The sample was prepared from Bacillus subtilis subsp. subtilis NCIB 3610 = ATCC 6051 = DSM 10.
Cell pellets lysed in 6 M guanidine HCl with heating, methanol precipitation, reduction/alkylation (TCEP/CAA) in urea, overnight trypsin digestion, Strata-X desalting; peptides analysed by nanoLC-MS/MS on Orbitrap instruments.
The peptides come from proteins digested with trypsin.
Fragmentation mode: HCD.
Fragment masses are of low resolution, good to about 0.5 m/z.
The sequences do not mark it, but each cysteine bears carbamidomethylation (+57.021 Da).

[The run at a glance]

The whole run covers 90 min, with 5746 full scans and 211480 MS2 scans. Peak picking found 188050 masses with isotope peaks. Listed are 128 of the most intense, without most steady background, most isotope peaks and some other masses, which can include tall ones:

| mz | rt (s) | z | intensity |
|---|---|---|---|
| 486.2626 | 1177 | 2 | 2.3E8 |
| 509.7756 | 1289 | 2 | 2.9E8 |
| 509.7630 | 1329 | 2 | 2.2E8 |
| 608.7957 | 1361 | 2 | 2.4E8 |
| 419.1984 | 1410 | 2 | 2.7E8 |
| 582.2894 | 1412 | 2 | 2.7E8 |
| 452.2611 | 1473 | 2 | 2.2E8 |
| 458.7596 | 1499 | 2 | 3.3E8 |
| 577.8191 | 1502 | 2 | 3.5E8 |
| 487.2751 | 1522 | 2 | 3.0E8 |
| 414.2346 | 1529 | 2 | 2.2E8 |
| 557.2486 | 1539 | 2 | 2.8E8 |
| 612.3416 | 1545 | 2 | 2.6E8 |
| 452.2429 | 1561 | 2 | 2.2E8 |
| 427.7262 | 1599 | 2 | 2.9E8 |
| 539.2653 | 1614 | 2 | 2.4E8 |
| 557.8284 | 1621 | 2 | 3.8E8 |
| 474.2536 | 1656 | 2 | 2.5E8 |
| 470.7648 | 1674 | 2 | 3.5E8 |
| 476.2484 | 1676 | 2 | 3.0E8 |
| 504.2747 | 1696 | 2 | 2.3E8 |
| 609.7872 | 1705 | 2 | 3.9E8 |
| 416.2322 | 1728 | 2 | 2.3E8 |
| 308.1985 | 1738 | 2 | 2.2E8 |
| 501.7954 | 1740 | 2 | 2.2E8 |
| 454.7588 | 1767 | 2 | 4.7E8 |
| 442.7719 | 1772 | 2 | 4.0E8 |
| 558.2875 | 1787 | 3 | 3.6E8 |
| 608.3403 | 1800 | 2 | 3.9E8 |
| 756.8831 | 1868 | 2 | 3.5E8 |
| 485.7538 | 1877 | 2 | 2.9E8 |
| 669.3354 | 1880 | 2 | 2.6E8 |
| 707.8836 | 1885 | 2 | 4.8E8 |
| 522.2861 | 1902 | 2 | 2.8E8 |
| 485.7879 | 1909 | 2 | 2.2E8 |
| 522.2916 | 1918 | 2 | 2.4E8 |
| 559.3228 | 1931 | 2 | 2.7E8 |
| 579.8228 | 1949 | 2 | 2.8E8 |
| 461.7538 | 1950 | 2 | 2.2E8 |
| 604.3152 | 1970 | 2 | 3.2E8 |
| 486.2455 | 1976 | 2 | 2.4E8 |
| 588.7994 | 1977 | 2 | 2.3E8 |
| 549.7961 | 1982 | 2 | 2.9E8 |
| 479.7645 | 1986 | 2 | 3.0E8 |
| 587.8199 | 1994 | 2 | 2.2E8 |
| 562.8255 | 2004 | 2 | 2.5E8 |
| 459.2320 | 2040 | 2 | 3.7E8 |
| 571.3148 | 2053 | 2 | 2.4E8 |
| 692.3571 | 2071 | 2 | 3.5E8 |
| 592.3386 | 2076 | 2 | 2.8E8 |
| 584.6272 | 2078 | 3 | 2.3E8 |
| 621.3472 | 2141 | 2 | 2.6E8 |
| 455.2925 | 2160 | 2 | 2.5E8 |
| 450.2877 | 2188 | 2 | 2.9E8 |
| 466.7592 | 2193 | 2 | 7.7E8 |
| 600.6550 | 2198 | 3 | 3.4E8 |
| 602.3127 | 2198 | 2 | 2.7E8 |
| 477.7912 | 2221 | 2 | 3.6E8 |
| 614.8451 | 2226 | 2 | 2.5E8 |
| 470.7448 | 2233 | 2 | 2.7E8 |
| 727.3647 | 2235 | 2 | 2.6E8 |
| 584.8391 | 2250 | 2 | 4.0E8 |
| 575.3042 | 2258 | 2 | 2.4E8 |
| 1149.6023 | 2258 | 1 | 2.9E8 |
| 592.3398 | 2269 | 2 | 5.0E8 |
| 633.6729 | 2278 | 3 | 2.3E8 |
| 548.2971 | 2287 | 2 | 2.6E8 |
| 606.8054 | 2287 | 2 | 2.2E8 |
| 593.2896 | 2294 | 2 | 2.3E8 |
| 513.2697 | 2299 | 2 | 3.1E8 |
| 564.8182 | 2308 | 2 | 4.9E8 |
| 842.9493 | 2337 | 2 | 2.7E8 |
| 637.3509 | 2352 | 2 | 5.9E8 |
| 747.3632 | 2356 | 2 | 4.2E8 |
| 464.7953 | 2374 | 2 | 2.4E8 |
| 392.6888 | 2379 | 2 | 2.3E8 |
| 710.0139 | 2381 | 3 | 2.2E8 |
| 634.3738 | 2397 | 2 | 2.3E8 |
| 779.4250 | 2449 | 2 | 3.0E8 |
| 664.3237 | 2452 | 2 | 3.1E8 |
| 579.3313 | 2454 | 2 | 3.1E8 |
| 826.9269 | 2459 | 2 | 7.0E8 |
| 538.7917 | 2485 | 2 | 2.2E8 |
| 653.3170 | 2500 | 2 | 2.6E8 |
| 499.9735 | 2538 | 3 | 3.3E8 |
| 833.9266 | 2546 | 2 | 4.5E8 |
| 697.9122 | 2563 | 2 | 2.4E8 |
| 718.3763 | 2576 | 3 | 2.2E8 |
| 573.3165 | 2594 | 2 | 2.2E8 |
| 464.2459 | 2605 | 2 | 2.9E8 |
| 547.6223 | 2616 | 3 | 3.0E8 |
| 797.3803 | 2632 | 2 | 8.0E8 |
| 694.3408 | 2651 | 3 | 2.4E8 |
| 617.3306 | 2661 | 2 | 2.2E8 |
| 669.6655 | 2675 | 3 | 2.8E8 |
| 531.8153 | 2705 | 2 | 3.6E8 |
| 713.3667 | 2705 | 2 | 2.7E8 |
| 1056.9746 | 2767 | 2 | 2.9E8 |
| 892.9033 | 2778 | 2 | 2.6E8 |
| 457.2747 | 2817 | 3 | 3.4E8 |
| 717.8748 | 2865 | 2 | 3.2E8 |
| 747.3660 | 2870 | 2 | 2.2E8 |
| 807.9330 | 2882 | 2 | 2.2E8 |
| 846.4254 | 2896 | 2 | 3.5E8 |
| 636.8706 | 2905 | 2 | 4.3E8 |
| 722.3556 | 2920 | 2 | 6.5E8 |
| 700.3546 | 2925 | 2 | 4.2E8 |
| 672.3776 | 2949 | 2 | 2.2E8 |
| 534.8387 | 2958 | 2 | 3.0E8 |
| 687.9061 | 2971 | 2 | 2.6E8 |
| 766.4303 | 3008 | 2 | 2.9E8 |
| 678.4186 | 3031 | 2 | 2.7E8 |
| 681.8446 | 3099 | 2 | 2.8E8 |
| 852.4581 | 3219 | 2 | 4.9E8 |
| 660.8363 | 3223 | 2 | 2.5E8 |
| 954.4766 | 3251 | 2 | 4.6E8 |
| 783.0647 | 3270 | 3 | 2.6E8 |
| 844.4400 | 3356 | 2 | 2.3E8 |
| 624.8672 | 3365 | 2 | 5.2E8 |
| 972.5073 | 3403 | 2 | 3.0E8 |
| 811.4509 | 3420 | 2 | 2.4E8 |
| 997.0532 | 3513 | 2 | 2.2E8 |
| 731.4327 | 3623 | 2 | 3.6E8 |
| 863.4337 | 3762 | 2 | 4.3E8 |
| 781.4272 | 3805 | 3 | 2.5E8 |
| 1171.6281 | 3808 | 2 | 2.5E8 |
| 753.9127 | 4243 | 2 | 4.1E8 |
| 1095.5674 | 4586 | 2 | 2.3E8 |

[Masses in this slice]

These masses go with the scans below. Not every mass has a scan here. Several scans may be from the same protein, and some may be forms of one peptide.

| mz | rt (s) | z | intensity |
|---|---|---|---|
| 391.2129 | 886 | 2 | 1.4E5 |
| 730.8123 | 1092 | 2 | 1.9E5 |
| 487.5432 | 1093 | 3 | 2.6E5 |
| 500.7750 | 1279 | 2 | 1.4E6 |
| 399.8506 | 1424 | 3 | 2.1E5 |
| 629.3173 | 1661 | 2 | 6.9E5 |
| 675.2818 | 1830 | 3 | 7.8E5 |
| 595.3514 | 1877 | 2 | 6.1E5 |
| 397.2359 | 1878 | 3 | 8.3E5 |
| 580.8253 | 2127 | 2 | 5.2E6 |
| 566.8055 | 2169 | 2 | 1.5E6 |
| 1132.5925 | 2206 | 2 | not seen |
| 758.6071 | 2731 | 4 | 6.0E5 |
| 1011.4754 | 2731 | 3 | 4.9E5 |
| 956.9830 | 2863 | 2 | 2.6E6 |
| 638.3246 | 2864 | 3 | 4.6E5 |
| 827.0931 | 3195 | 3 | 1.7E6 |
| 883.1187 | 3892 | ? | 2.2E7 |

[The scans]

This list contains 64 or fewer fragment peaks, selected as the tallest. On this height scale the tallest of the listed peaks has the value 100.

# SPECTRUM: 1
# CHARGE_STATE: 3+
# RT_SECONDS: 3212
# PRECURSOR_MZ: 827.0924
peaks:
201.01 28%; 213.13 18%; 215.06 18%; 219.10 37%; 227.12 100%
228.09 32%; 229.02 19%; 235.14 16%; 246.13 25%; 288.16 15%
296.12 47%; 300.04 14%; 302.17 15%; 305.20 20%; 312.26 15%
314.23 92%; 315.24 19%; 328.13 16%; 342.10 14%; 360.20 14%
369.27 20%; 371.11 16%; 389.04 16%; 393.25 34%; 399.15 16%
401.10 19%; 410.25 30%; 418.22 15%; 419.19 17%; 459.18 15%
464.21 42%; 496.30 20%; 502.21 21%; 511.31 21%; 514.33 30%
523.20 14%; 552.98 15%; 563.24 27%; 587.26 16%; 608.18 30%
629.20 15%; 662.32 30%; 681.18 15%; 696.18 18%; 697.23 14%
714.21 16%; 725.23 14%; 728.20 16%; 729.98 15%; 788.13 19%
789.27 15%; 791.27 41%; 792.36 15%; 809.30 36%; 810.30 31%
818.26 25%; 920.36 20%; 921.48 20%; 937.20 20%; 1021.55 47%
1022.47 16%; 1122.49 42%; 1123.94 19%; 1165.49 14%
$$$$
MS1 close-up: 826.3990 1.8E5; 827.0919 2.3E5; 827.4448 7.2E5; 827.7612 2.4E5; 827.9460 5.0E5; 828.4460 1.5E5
Peaks accounted for:
1165.49  y_10
725.23  y_13++ +GQV
662.32  y_18+++
328.13  b_3 +QKA
399.15  b_4 +A
496.30  b_5 +P
608.18  b_12++
788.13  b_15++ +VM[+15.9949]I
587.26  b_17+++ +LA
937.20  b_18++ +N
502.21  y_4-H2O
Plausible peptides:
1) QKAAPSAFTKGQVM[+15.9949]ILANSESER, high
From: PksB (pksB, Q0PEX7)

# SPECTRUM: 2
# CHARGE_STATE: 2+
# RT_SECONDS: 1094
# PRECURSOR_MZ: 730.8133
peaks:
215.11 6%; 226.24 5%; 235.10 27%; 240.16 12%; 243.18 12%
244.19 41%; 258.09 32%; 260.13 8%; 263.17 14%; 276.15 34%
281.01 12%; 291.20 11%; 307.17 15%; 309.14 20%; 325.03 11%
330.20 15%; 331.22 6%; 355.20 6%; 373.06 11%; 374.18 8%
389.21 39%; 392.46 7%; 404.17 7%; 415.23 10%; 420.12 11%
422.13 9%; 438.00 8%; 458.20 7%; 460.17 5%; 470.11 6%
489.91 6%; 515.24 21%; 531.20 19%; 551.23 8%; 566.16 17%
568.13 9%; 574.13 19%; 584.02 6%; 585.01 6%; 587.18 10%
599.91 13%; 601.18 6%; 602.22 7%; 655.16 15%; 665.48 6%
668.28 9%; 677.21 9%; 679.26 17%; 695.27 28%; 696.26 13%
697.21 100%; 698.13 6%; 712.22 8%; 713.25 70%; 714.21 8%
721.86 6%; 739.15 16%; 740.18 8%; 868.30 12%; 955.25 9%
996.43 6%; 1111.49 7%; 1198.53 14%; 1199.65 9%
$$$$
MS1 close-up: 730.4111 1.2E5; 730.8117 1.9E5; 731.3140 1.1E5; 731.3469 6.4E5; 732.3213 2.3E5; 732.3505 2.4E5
Peaks accounted for:
244.19  y_2 +PK
373.06  y_3 +E
668.28  y_6 +ASH
739.15  y_7 +A
868.30  y_8 +E
996.43  y_9 +Q
1111.49  y_10 +D
1198.53  y_11 +S
599.91  y_11++
665.48  y_12++ +M
263.17  b_2 +MM
226.24  y_2-H2O
355.20  y_3-H2O
235.10  a_2
721.86  precursor-H2O++
740.18  y_7 M+1
1199.65  y_11 M+1
Plausible peptides:
1) MMSDQEAASHEPK, high
From: Aspartate 1-decarboxylase (panD, P52999)

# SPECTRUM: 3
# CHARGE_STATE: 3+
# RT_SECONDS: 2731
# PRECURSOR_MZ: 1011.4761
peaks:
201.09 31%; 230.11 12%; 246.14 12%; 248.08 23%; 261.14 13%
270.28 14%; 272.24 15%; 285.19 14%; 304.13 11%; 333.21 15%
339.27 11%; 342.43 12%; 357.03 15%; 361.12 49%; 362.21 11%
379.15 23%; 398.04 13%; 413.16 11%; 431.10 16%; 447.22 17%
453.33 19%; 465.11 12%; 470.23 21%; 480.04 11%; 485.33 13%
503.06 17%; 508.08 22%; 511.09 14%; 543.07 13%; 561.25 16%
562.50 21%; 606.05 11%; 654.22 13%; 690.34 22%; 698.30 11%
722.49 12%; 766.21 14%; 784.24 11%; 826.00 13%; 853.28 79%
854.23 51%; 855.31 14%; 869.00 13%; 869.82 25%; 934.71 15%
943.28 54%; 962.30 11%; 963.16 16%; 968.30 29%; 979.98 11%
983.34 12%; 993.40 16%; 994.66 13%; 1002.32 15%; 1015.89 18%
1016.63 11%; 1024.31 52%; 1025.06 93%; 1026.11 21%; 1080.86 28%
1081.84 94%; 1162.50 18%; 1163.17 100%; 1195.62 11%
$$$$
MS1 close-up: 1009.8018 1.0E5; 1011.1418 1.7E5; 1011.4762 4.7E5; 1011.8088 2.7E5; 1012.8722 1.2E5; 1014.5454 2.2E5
Peaks accounted for:
246.14  y_2 +AR
333.21  y_3 +S
470.23  y_4 +H
342.43  y_6++ +NV
853.28  y_8 +GI
968.30  y_9 +D
1081.84  y_10 +I
1195.62  y_11 +N
826.00  y_15++
869.82  y_16++ +S
943.28  y_17++ +F
1024.31  y_18++ +Y
1162.50  y_20++ +YI
201.09  b_2 +SI
361.12  b_3 +C
561.25  b_5-H2O
362.21  b_3 M+1
854.23  y_8 M+1
Plausible peptides:
1) SICSMEYIYFSRPDSNIDGINVHSAR selected as M+1, high
From: Amidophosphoribosyltransferase (purF, P00497)

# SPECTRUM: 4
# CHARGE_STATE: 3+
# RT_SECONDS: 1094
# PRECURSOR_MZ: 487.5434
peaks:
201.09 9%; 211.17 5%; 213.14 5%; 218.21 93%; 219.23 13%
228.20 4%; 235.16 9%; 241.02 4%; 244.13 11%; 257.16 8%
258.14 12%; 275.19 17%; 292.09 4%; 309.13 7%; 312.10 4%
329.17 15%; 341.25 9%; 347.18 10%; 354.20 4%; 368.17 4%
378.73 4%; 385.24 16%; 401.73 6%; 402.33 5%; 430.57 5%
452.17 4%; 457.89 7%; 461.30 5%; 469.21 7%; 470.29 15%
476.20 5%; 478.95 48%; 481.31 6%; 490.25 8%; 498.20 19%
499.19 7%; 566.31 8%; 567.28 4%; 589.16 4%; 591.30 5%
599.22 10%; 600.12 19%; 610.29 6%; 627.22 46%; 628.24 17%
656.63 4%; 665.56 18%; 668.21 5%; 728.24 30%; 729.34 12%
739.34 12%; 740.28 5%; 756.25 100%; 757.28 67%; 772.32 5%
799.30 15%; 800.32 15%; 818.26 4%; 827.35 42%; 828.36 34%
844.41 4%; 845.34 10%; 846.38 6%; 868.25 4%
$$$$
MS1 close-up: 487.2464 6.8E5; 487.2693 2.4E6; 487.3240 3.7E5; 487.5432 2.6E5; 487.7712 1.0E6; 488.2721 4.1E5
Same neutral mass as scan 2, at another charge and at about the same time. Recurring here: that scan's y_2, y_6, y_7 and y_12++.
Peaks accounted for:
244.13  y_2 +PK
668.21  y_6
739.34  y_7 +A
665.56  y_12++
476.20  b_9++
235.16  a_2
600.12  y_11++ or b_11-H2O++
740.28  y_7 M+1
Plausible peptides:
1) MMSDQEAASHEPK, fairly high
From: Aspartate 1-decarboxylase (panD, P52999)

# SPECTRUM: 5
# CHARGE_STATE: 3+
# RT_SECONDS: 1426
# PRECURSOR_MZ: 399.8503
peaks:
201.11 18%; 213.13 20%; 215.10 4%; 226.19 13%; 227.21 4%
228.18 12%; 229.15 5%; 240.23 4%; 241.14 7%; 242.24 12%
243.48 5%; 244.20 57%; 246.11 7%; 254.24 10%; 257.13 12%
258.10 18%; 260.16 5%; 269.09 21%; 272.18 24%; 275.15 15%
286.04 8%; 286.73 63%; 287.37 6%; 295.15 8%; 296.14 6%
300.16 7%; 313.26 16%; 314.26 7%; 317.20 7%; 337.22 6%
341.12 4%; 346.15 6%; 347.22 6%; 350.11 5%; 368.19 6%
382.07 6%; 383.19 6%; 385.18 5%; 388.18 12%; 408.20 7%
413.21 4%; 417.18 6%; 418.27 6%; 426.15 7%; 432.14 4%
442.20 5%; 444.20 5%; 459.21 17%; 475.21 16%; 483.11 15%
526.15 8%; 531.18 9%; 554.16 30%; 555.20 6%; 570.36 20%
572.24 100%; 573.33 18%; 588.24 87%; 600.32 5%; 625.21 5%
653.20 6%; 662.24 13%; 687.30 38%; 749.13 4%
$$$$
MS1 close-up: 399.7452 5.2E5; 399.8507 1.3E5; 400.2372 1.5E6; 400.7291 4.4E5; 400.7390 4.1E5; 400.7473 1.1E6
Peaks accounted for: none made
Plausible peptides: not identified

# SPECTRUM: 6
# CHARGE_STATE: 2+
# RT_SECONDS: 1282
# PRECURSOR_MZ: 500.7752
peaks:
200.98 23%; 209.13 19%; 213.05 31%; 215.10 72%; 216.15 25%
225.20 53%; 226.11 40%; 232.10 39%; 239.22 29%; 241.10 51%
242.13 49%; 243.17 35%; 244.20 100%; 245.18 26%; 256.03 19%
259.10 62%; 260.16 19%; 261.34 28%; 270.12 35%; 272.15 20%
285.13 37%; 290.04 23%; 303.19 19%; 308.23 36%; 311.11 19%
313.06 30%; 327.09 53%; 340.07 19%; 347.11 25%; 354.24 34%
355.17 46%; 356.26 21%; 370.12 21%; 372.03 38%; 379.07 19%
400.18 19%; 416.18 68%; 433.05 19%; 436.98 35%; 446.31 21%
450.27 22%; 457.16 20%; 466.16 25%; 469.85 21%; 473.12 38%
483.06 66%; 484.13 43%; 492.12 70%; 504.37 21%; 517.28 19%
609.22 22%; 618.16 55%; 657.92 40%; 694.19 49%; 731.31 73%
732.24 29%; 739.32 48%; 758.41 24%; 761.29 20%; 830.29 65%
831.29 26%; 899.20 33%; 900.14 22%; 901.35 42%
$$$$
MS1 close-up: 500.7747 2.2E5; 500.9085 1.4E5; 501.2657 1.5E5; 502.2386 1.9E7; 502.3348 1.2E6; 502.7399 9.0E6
Peaks accounted for:
504.37  y_4
618.16  y_5 +N
731.31  y_6 +L
830.29  y_7 +V
901.35  y_8 +A
270.12  b_3 +VAV
732.24  y_6 M+1
831.29  y_7 M+1
Plausible peptides:
1) VAVLNDQNK, fairly high
From: Aspartate 1-decarboxylase (panD, P52999)

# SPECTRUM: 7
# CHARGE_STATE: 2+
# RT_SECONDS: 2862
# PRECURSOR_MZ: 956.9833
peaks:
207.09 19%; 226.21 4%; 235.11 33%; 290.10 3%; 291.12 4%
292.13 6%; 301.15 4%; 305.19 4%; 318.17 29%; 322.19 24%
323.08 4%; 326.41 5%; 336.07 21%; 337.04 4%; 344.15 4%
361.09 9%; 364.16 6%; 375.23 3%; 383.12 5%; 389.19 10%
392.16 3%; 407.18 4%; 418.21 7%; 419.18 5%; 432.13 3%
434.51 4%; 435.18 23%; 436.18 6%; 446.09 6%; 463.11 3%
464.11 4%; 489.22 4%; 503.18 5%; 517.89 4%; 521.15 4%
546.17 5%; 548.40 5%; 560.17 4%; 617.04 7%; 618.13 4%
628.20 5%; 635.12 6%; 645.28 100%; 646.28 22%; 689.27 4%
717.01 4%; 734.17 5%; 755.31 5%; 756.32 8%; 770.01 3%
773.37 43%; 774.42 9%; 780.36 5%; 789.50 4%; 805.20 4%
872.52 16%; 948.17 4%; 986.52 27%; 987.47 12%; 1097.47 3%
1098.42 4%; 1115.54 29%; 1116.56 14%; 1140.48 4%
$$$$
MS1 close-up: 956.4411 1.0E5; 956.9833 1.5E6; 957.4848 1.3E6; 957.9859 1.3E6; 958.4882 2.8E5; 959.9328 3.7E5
Peaks accounted for:
322.19  y_2 +FR
435.18  y_3 +L
548.40  y_4 +L
645.28  y_5 +P
773.37  y_6 +Q
872.52  y_7 +V
986.52  y_8 +N
1115.54  y_9 +E
235.11  b_2 +YA
336.07  b_3 +T
407.18  b_4 +A
464.11  b_5 +G
521.15  b_6 +G
635.12  b_8 +GG
1140.48  b_12
418.21  y_3-NH3
755.31  y_6-H2O
756.32  y_6-NH3
1097.47  y_9-H2O
318.17  b_3-H2O
389.19  b_4-H2O
446.09  b_5-H2O
503.18  b_6-H2O
560.17  b_7-H2O
207.09  a_2
646.28  y_5 M+1
774.42  y_6 M+1
987.47  y_8 M+1
1116.56  y_9 M+1
Plausible peptides:
1) YATAGGGGYENVQPLLFR, high
From: Amidophosphoribosyltransferase (purF, P00497)

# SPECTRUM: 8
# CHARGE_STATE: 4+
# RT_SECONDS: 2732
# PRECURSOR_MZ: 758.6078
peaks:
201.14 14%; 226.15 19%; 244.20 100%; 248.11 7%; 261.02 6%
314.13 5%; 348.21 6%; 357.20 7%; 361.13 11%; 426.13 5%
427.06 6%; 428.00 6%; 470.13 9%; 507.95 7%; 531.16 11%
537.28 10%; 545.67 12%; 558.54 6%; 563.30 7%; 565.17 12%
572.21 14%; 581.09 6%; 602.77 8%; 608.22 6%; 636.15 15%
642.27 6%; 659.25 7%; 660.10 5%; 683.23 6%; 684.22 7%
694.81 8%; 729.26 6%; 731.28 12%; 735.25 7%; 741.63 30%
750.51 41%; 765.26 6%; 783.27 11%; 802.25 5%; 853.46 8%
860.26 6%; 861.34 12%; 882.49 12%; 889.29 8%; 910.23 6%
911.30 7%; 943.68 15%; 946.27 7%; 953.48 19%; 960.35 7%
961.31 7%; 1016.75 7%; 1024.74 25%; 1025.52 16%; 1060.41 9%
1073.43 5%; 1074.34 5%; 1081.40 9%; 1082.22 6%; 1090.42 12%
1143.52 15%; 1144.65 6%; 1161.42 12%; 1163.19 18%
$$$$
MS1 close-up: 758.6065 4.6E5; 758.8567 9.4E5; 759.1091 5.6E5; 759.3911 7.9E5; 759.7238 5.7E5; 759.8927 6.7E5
Peaks accounted for:
470.13  y_4
683.23  y_6 +NV
853.46  y_8 +GI
1024.74  y_18++
201.14  b_2 +SI
361.13  b_3 +C
1090.42  b_18++
953.48  b_25+++
Plausible peptides:
1) SICSMEYIYFSRPDSNIDGINVHSAR, fairly high
From: Amidophosphoribosyltransferase (purF, P00497)

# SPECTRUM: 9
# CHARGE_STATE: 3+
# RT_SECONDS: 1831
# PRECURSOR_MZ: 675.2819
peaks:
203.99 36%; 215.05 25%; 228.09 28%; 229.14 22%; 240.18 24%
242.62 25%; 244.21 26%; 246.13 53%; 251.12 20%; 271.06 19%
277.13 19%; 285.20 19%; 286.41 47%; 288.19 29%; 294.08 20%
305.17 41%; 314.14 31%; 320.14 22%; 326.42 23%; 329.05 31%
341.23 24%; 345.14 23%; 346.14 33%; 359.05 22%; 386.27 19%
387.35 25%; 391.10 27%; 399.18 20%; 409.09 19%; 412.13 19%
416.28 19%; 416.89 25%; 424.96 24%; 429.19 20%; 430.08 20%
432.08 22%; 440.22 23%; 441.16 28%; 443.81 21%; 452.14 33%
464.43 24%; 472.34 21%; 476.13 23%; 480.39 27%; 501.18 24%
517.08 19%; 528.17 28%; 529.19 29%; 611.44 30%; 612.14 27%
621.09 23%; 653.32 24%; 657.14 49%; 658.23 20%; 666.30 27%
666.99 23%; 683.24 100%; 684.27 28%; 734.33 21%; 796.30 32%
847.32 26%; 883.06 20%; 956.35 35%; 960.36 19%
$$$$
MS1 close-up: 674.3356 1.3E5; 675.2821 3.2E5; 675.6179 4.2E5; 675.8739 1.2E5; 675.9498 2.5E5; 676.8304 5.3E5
Peaks accounted for:
203.99  y_2 +GK
305.17  y_3 +T
452.14  y_4 +F
612.14  y_5 +C
683.24  y_6 +A
796.30  y_7 +L
956.35  y_8 +C
684.27  y_6 M+1
Plausible peptides:
1) KYDDSNCGQCLACFTGK, high
From: Amidophosphoribosyltransferase (purF, P00497)

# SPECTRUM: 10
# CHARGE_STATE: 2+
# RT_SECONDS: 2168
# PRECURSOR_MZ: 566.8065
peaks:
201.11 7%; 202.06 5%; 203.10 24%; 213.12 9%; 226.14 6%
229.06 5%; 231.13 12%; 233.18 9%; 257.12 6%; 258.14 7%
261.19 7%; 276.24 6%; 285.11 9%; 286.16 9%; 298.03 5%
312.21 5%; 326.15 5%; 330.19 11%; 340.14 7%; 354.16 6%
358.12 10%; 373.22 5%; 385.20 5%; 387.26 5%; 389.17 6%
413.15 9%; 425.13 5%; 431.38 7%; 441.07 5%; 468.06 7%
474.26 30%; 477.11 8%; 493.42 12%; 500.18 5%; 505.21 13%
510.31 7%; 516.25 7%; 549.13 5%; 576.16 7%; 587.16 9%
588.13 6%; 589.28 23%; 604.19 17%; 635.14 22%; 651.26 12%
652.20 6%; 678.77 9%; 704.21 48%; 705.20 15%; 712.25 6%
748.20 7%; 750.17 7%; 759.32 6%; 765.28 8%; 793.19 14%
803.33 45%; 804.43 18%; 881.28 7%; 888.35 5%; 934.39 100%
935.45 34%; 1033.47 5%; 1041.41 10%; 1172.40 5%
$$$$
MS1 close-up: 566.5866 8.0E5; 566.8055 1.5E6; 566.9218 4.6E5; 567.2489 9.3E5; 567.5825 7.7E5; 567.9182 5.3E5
Peaks accounted for:
387.26  y_3 +IVR
474.26  y_4 +S
589.28  y_5 +D
704.21  y_6 +D
803.33  y_7 +V
934.39  y_8 +M
1033.47  y_9 +V
330.19  b_3 +VVM
257.12  y_2-NH3
312.21  b_3-H2O
516.25  a_5
705.20  y_6 M+1
804.43  y_7 M+1
935.45  y_8 M+1
Plausible peptides:
1) VVMVDDSIVR, high
From: Amidophosphoribosyltransferase (purF, P00497)

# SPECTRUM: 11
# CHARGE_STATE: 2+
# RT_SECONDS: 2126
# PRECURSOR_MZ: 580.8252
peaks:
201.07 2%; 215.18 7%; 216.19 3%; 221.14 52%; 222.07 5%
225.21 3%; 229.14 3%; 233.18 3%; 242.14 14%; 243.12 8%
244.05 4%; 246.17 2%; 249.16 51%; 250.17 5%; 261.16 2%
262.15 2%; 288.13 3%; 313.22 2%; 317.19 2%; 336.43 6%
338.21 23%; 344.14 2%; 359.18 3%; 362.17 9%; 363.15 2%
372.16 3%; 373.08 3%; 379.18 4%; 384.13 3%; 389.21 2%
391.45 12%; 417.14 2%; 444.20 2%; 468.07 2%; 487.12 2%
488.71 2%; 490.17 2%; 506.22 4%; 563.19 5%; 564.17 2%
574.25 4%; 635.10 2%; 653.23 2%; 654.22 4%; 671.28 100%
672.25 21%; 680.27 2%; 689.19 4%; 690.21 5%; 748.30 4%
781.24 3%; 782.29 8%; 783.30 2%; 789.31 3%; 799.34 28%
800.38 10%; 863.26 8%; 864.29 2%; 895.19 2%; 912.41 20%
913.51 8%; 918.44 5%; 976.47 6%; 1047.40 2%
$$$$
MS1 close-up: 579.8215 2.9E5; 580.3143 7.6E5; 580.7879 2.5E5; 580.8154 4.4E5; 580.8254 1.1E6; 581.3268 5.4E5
Peaks accounted for:
288.13  y_2 +LR
359.18  y_3 +A
574.25  y_5 +SQ
671.28  y_6 +P
799.34  y_7 +Q
912.41  y_8 +I
249.16  b_2 +TF
362.17  b_3 +I
490.17  b_4 +Q
654.22  y_6-NH3
782.29  y_7-NH3
344.14  b_3-H2O
221.14  a_2
363.15  b_3 M+1
672.25  y_6 M+1
783.30  y_7-NH3 M+1
800.38  y_7 M+1
913.51  y_8 M+1
Plausible peptides:
1) TFIQPSQALR, high
From: Amidophosphoribosyltransferase (purF, P00497)

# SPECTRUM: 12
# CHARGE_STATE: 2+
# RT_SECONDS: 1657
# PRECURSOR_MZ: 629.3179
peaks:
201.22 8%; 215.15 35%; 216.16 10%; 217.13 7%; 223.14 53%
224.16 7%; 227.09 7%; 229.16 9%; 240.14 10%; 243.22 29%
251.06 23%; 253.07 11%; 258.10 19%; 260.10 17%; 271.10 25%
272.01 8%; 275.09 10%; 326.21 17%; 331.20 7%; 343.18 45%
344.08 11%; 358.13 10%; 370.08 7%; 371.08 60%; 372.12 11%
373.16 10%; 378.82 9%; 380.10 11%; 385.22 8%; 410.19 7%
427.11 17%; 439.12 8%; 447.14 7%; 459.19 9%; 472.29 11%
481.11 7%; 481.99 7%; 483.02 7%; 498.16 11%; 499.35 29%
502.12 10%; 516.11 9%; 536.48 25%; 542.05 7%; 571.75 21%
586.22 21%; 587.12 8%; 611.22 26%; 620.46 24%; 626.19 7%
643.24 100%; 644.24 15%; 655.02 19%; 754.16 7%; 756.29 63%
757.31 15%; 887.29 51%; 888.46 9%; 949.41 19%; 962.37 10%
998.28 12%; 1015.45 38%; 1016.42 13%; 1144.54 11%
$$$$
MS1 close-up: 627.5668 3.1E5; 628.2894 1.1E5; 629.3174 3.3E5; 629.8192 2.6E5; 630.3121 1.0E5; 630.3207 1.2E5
Peaks accounted for:
343.18  y_3 +PAR
472.29  y_4 +E
586.22  y_5 +N
643.24  y_6 +G
756.29  y_7 +L
378.82  y_7++
887.29  y_8 +M
1015.45  y_9 +Q
1144.54  y_10 +E
243.22  b_2 +IE
371.08  b_3 +Q
502.12  b_4 +M
229.16  y_2-NH3
326.21  y_3-NH3
626.19  y_6-NH3
215.15  a_2
620.46  precursor-H2O++
372.12  b_3 M+1
587.12  y_5 M+1
644.24  y_6 M+1
757.31  y_7 M+1
888.46  y_8 M+1
1016.42  y_9 M+1
Plausible peptides:
1) IEQMLGNEPAR, high
From: Aspartate 1-decarboxylase (panD, P52999)

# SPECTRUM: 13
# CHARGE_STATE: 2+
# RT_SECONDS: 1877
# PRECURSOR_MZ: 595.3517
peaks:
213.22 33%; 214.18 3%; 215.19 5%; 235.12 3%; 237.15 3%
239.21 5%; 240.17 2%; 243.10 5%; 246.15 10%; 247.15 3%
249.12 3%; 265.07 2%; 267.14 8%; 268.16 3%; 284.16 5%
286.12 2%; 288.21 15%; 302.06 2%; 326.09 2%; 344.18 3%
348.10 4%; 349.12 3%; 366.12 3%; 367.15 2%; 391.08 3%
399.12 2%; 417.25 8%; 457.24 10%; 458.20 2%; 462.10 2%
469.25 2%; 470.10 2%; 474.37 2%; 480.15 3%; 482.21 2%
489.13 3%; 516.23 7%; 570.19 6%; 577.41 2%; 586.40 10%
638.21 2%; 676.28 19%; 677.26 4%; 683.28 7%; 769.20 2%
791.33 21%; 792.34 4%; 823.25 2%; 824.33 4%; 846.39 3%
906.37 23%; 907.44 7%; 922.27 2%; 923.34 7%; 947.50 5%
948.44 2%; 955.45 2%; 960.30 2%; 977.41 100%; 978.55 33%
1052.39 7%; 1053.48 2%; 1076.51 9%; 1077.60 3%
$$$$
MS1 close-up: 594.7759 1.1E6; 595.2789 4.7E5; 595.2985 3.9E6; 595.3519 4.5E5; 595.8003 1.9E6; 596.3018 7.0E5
Peaks accounted for:
457.24  y_4
846.39  y_7 +YII
947.50  y_8 +T
1076.51  y_9 +E
243.10  b_2 +LE
344.18  b_3 +T
326.09  b_3-H2O
489.13  b_4-H2O
586.40  precursor-H2O++
458.20  y_4 M+1
948.44  y_8 M+1
1077.60  y_9 M+1
Plausible peptides:
1) LETYIIPGKR, fairly high
From: Aspartate 1-decarboxylase (panD, P52999)

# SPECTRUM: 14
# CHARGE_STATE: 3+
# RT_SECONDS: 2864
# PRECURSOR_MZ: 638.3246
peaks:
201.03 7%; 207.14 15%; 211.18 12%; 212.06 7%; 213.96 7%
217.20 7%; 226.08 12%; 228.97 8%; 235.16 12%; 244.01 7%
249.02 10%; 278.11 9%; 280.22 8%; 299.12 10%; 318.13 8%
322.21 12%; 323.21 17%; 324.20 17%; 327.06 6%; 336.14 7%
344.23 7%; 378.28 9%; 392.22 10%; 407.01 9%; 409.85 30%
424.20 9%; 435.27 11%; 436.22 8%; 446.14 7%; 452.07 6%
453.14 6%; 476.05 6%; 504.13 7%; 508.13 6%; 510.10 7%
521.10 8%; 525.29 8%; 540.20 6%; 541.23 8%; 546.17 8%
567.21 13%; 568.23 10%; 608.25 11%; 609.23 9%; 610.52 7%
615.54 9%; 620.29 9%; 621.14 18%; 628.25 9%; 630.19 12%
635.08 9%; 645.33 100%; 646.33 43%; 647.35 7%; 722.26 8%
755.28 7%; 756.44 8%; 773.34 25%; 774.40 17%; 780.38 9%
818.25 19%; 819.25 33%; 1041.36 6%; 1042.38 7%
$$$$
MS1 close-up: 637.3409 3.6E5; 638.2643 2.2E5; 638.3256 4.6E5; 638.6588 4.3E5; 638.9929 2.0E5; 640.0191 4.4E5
Same neutral mass as scan 7, at another charge and at about the same time. Recurring here: scan 7's b_2, b_3, b_4, y_2, y_3, y_5 and y_6.
Peaks accounted for:
322.21  y_2 +FR
435.27  y_3 +L
645.33  y_5 +PL
323.21  y_5++
773.34  y_6 +Q
235.16  b_2 +YA
336.14  b_3 +T
407.01  b_4 +A
1041.36  b_11
628.25  y_5-NH3
756.44  y_6-NH3
217.20  b_2-H2O
446.14  b_5-H2O
207.14  a_2
318.13  b_3-H2O or b_8++
635.08  b_13++ or b_8
780.38  y_15-H2O++ or b_9-H2O
646.33  y_5 M+1
Plausible peptides:
1) YATAGGGGYENVQPLLFR, high
From: Amidophosphoribosyltransferase (purF, P00497)

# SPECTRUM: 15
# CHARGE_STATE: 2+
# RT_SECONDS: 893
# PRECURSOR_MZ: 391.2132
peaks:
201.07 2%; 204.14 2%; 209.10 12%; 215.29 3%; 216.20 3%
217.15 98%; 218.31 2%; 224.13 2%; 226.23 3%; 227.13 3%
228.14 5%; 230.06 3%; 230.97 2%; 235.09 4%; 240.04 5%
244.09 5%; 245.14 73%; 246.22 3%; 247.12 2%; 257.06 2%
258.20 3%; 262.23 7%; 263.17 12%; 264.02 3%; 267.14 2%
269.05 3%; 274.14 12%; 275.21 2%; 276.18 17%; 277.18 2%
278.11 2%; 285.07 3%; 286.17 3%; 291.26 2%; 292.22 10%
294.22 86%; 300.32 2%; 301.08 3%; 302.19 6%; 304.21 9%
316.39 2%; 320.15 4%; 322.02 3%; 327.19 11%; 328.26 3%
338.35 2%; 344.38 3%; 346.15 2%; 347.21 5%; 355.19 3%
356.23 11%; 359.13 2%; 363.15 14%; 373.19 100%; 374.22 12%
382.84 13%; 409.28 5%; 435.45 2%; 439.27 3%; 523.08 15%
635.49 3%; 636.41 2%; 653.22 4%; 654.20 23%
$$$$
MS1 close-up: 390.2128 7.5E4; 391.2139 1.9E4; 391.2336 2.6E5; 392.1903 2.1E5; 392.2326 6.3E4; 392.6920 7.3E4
Peaks accounted for:
276.18  y_2 +EK
373.19  y_3 +P
209.10  b_2 +HA
409.28  b_4 +IS
356.23  y_3-NH3
304.21  b_3-H2O
294.22  a_3
374.22  y_3 M+1
Plausible peptides:
1) HAISPEK, high
From: Cell division protein FtsL (ftsL, Q07867)

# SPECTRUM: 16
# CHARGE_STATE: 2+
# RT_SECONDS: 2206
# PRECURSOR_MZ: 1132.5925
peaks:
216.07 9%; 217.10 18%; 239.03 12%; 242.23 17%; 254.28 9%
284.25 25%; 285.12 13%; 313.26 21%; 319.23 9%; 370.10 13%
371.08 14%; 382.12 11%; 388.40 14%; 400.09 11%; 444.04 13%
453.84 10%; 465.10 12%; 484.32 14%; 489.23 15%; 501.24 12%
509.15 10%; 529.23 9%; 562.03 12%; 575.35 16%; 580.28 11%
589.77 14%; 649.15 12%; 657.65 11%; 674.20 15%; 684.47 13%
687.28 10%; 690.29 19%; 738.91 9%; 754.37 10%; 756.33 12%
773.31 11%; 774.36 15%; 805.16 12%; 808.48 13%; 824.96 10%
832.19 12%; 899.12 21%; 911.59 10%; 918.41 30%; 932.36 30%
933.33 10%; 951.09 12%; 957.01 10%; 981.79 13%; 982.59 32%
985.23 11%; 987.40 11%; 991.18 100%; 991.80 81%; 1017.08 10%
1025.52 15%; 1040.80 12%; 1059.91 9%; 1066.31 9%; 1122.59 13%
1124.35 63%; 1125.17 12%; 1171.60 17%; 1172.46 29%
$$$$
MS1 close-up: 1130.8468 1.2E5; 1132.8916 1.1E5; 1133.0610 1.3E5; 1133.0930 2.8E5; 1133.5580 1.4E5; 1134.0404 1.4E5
Peaks accounted for:
388.40  y_3 +QLK
489.23  y_4 +T
674.20  y_6 +NA
773.31  y_7 +V
1171.60  y_11
216.07  b_2 +SQ
444.04  b_4 +NN
501.24  b_5 +G
242.23  y_2-H2O
756.33  y_7-NH3
982.59  y_9-H2O
754.37  b_8-H2O
1124.35  precursor-NH3++
Plausible peptides:
1) SQNNGSLALAHNGNLVNATQLK, fairly high
From: Amidophosphoribosyltransferase (purF, P00497)

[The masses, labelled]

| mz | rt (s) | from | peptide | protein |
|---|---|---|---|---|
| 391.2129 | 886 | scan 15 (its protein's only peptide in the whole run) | HAISPEK | ftsL (rests on one peptide) |
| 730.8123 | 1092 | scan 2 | MMSDQEAASHEPK | panD |
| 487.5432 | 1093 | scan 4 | MMSDQEAASHEPK | panD |
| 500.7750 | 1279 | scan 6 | VAVLNDQNK | panD |
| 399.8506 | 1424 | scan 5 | unassigned | - |
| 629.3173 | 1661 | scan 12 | IEQMLGNEPAR | panD |
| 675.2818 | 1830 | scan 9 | KYDDSNCGQCLACFTGK | purF |
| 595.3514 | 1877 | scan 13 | LETYIIPGKR | panD |
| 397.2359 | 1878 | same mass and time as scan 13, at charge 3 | LETYIIPGKR | panD |
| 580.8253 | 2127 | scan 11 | TFIQPSQALR | purF |
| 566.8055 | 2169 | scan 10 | VVMVDDSIVR | purF |
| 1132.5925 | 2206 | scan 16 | SQNNGSLALAHNGNLVNATQLK | purF |
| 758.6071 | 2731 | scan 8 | SICSMEYIYFSRPDSNIDGINVHSAR | purF |
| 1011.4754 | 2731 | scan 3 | SICSMEYIYFSRPDSNIDGINVHSAR selected as M+1 | purF |
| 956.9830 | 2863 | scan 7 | YATAGGGGYENVQPLLFR | purF |
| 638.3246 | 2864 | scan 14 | YATAGGGGYENVQPLLFR | purF |
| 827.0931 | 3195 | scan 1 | QKAAPSAFTKGQVM[+15.9949]ILANSESER | pksB |
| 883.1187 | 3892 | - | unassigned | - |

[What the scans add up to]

- Scans 2, 4, 6, 12 and 13: 4 peptides of Aspartate 1-decarboxylase (panD, P52999). These scans cover residues 55-64 and 92-124 of its 127 residues.
- Scans 3, 7, 8, 9, 10, 11, 14 and 16: 6 peptides of Amidophosphoribosyltransferase (purF, P00497). These scans cover residues 84-123, 245-270, 323-332, 352-361 and 439-455 of its 476 residues.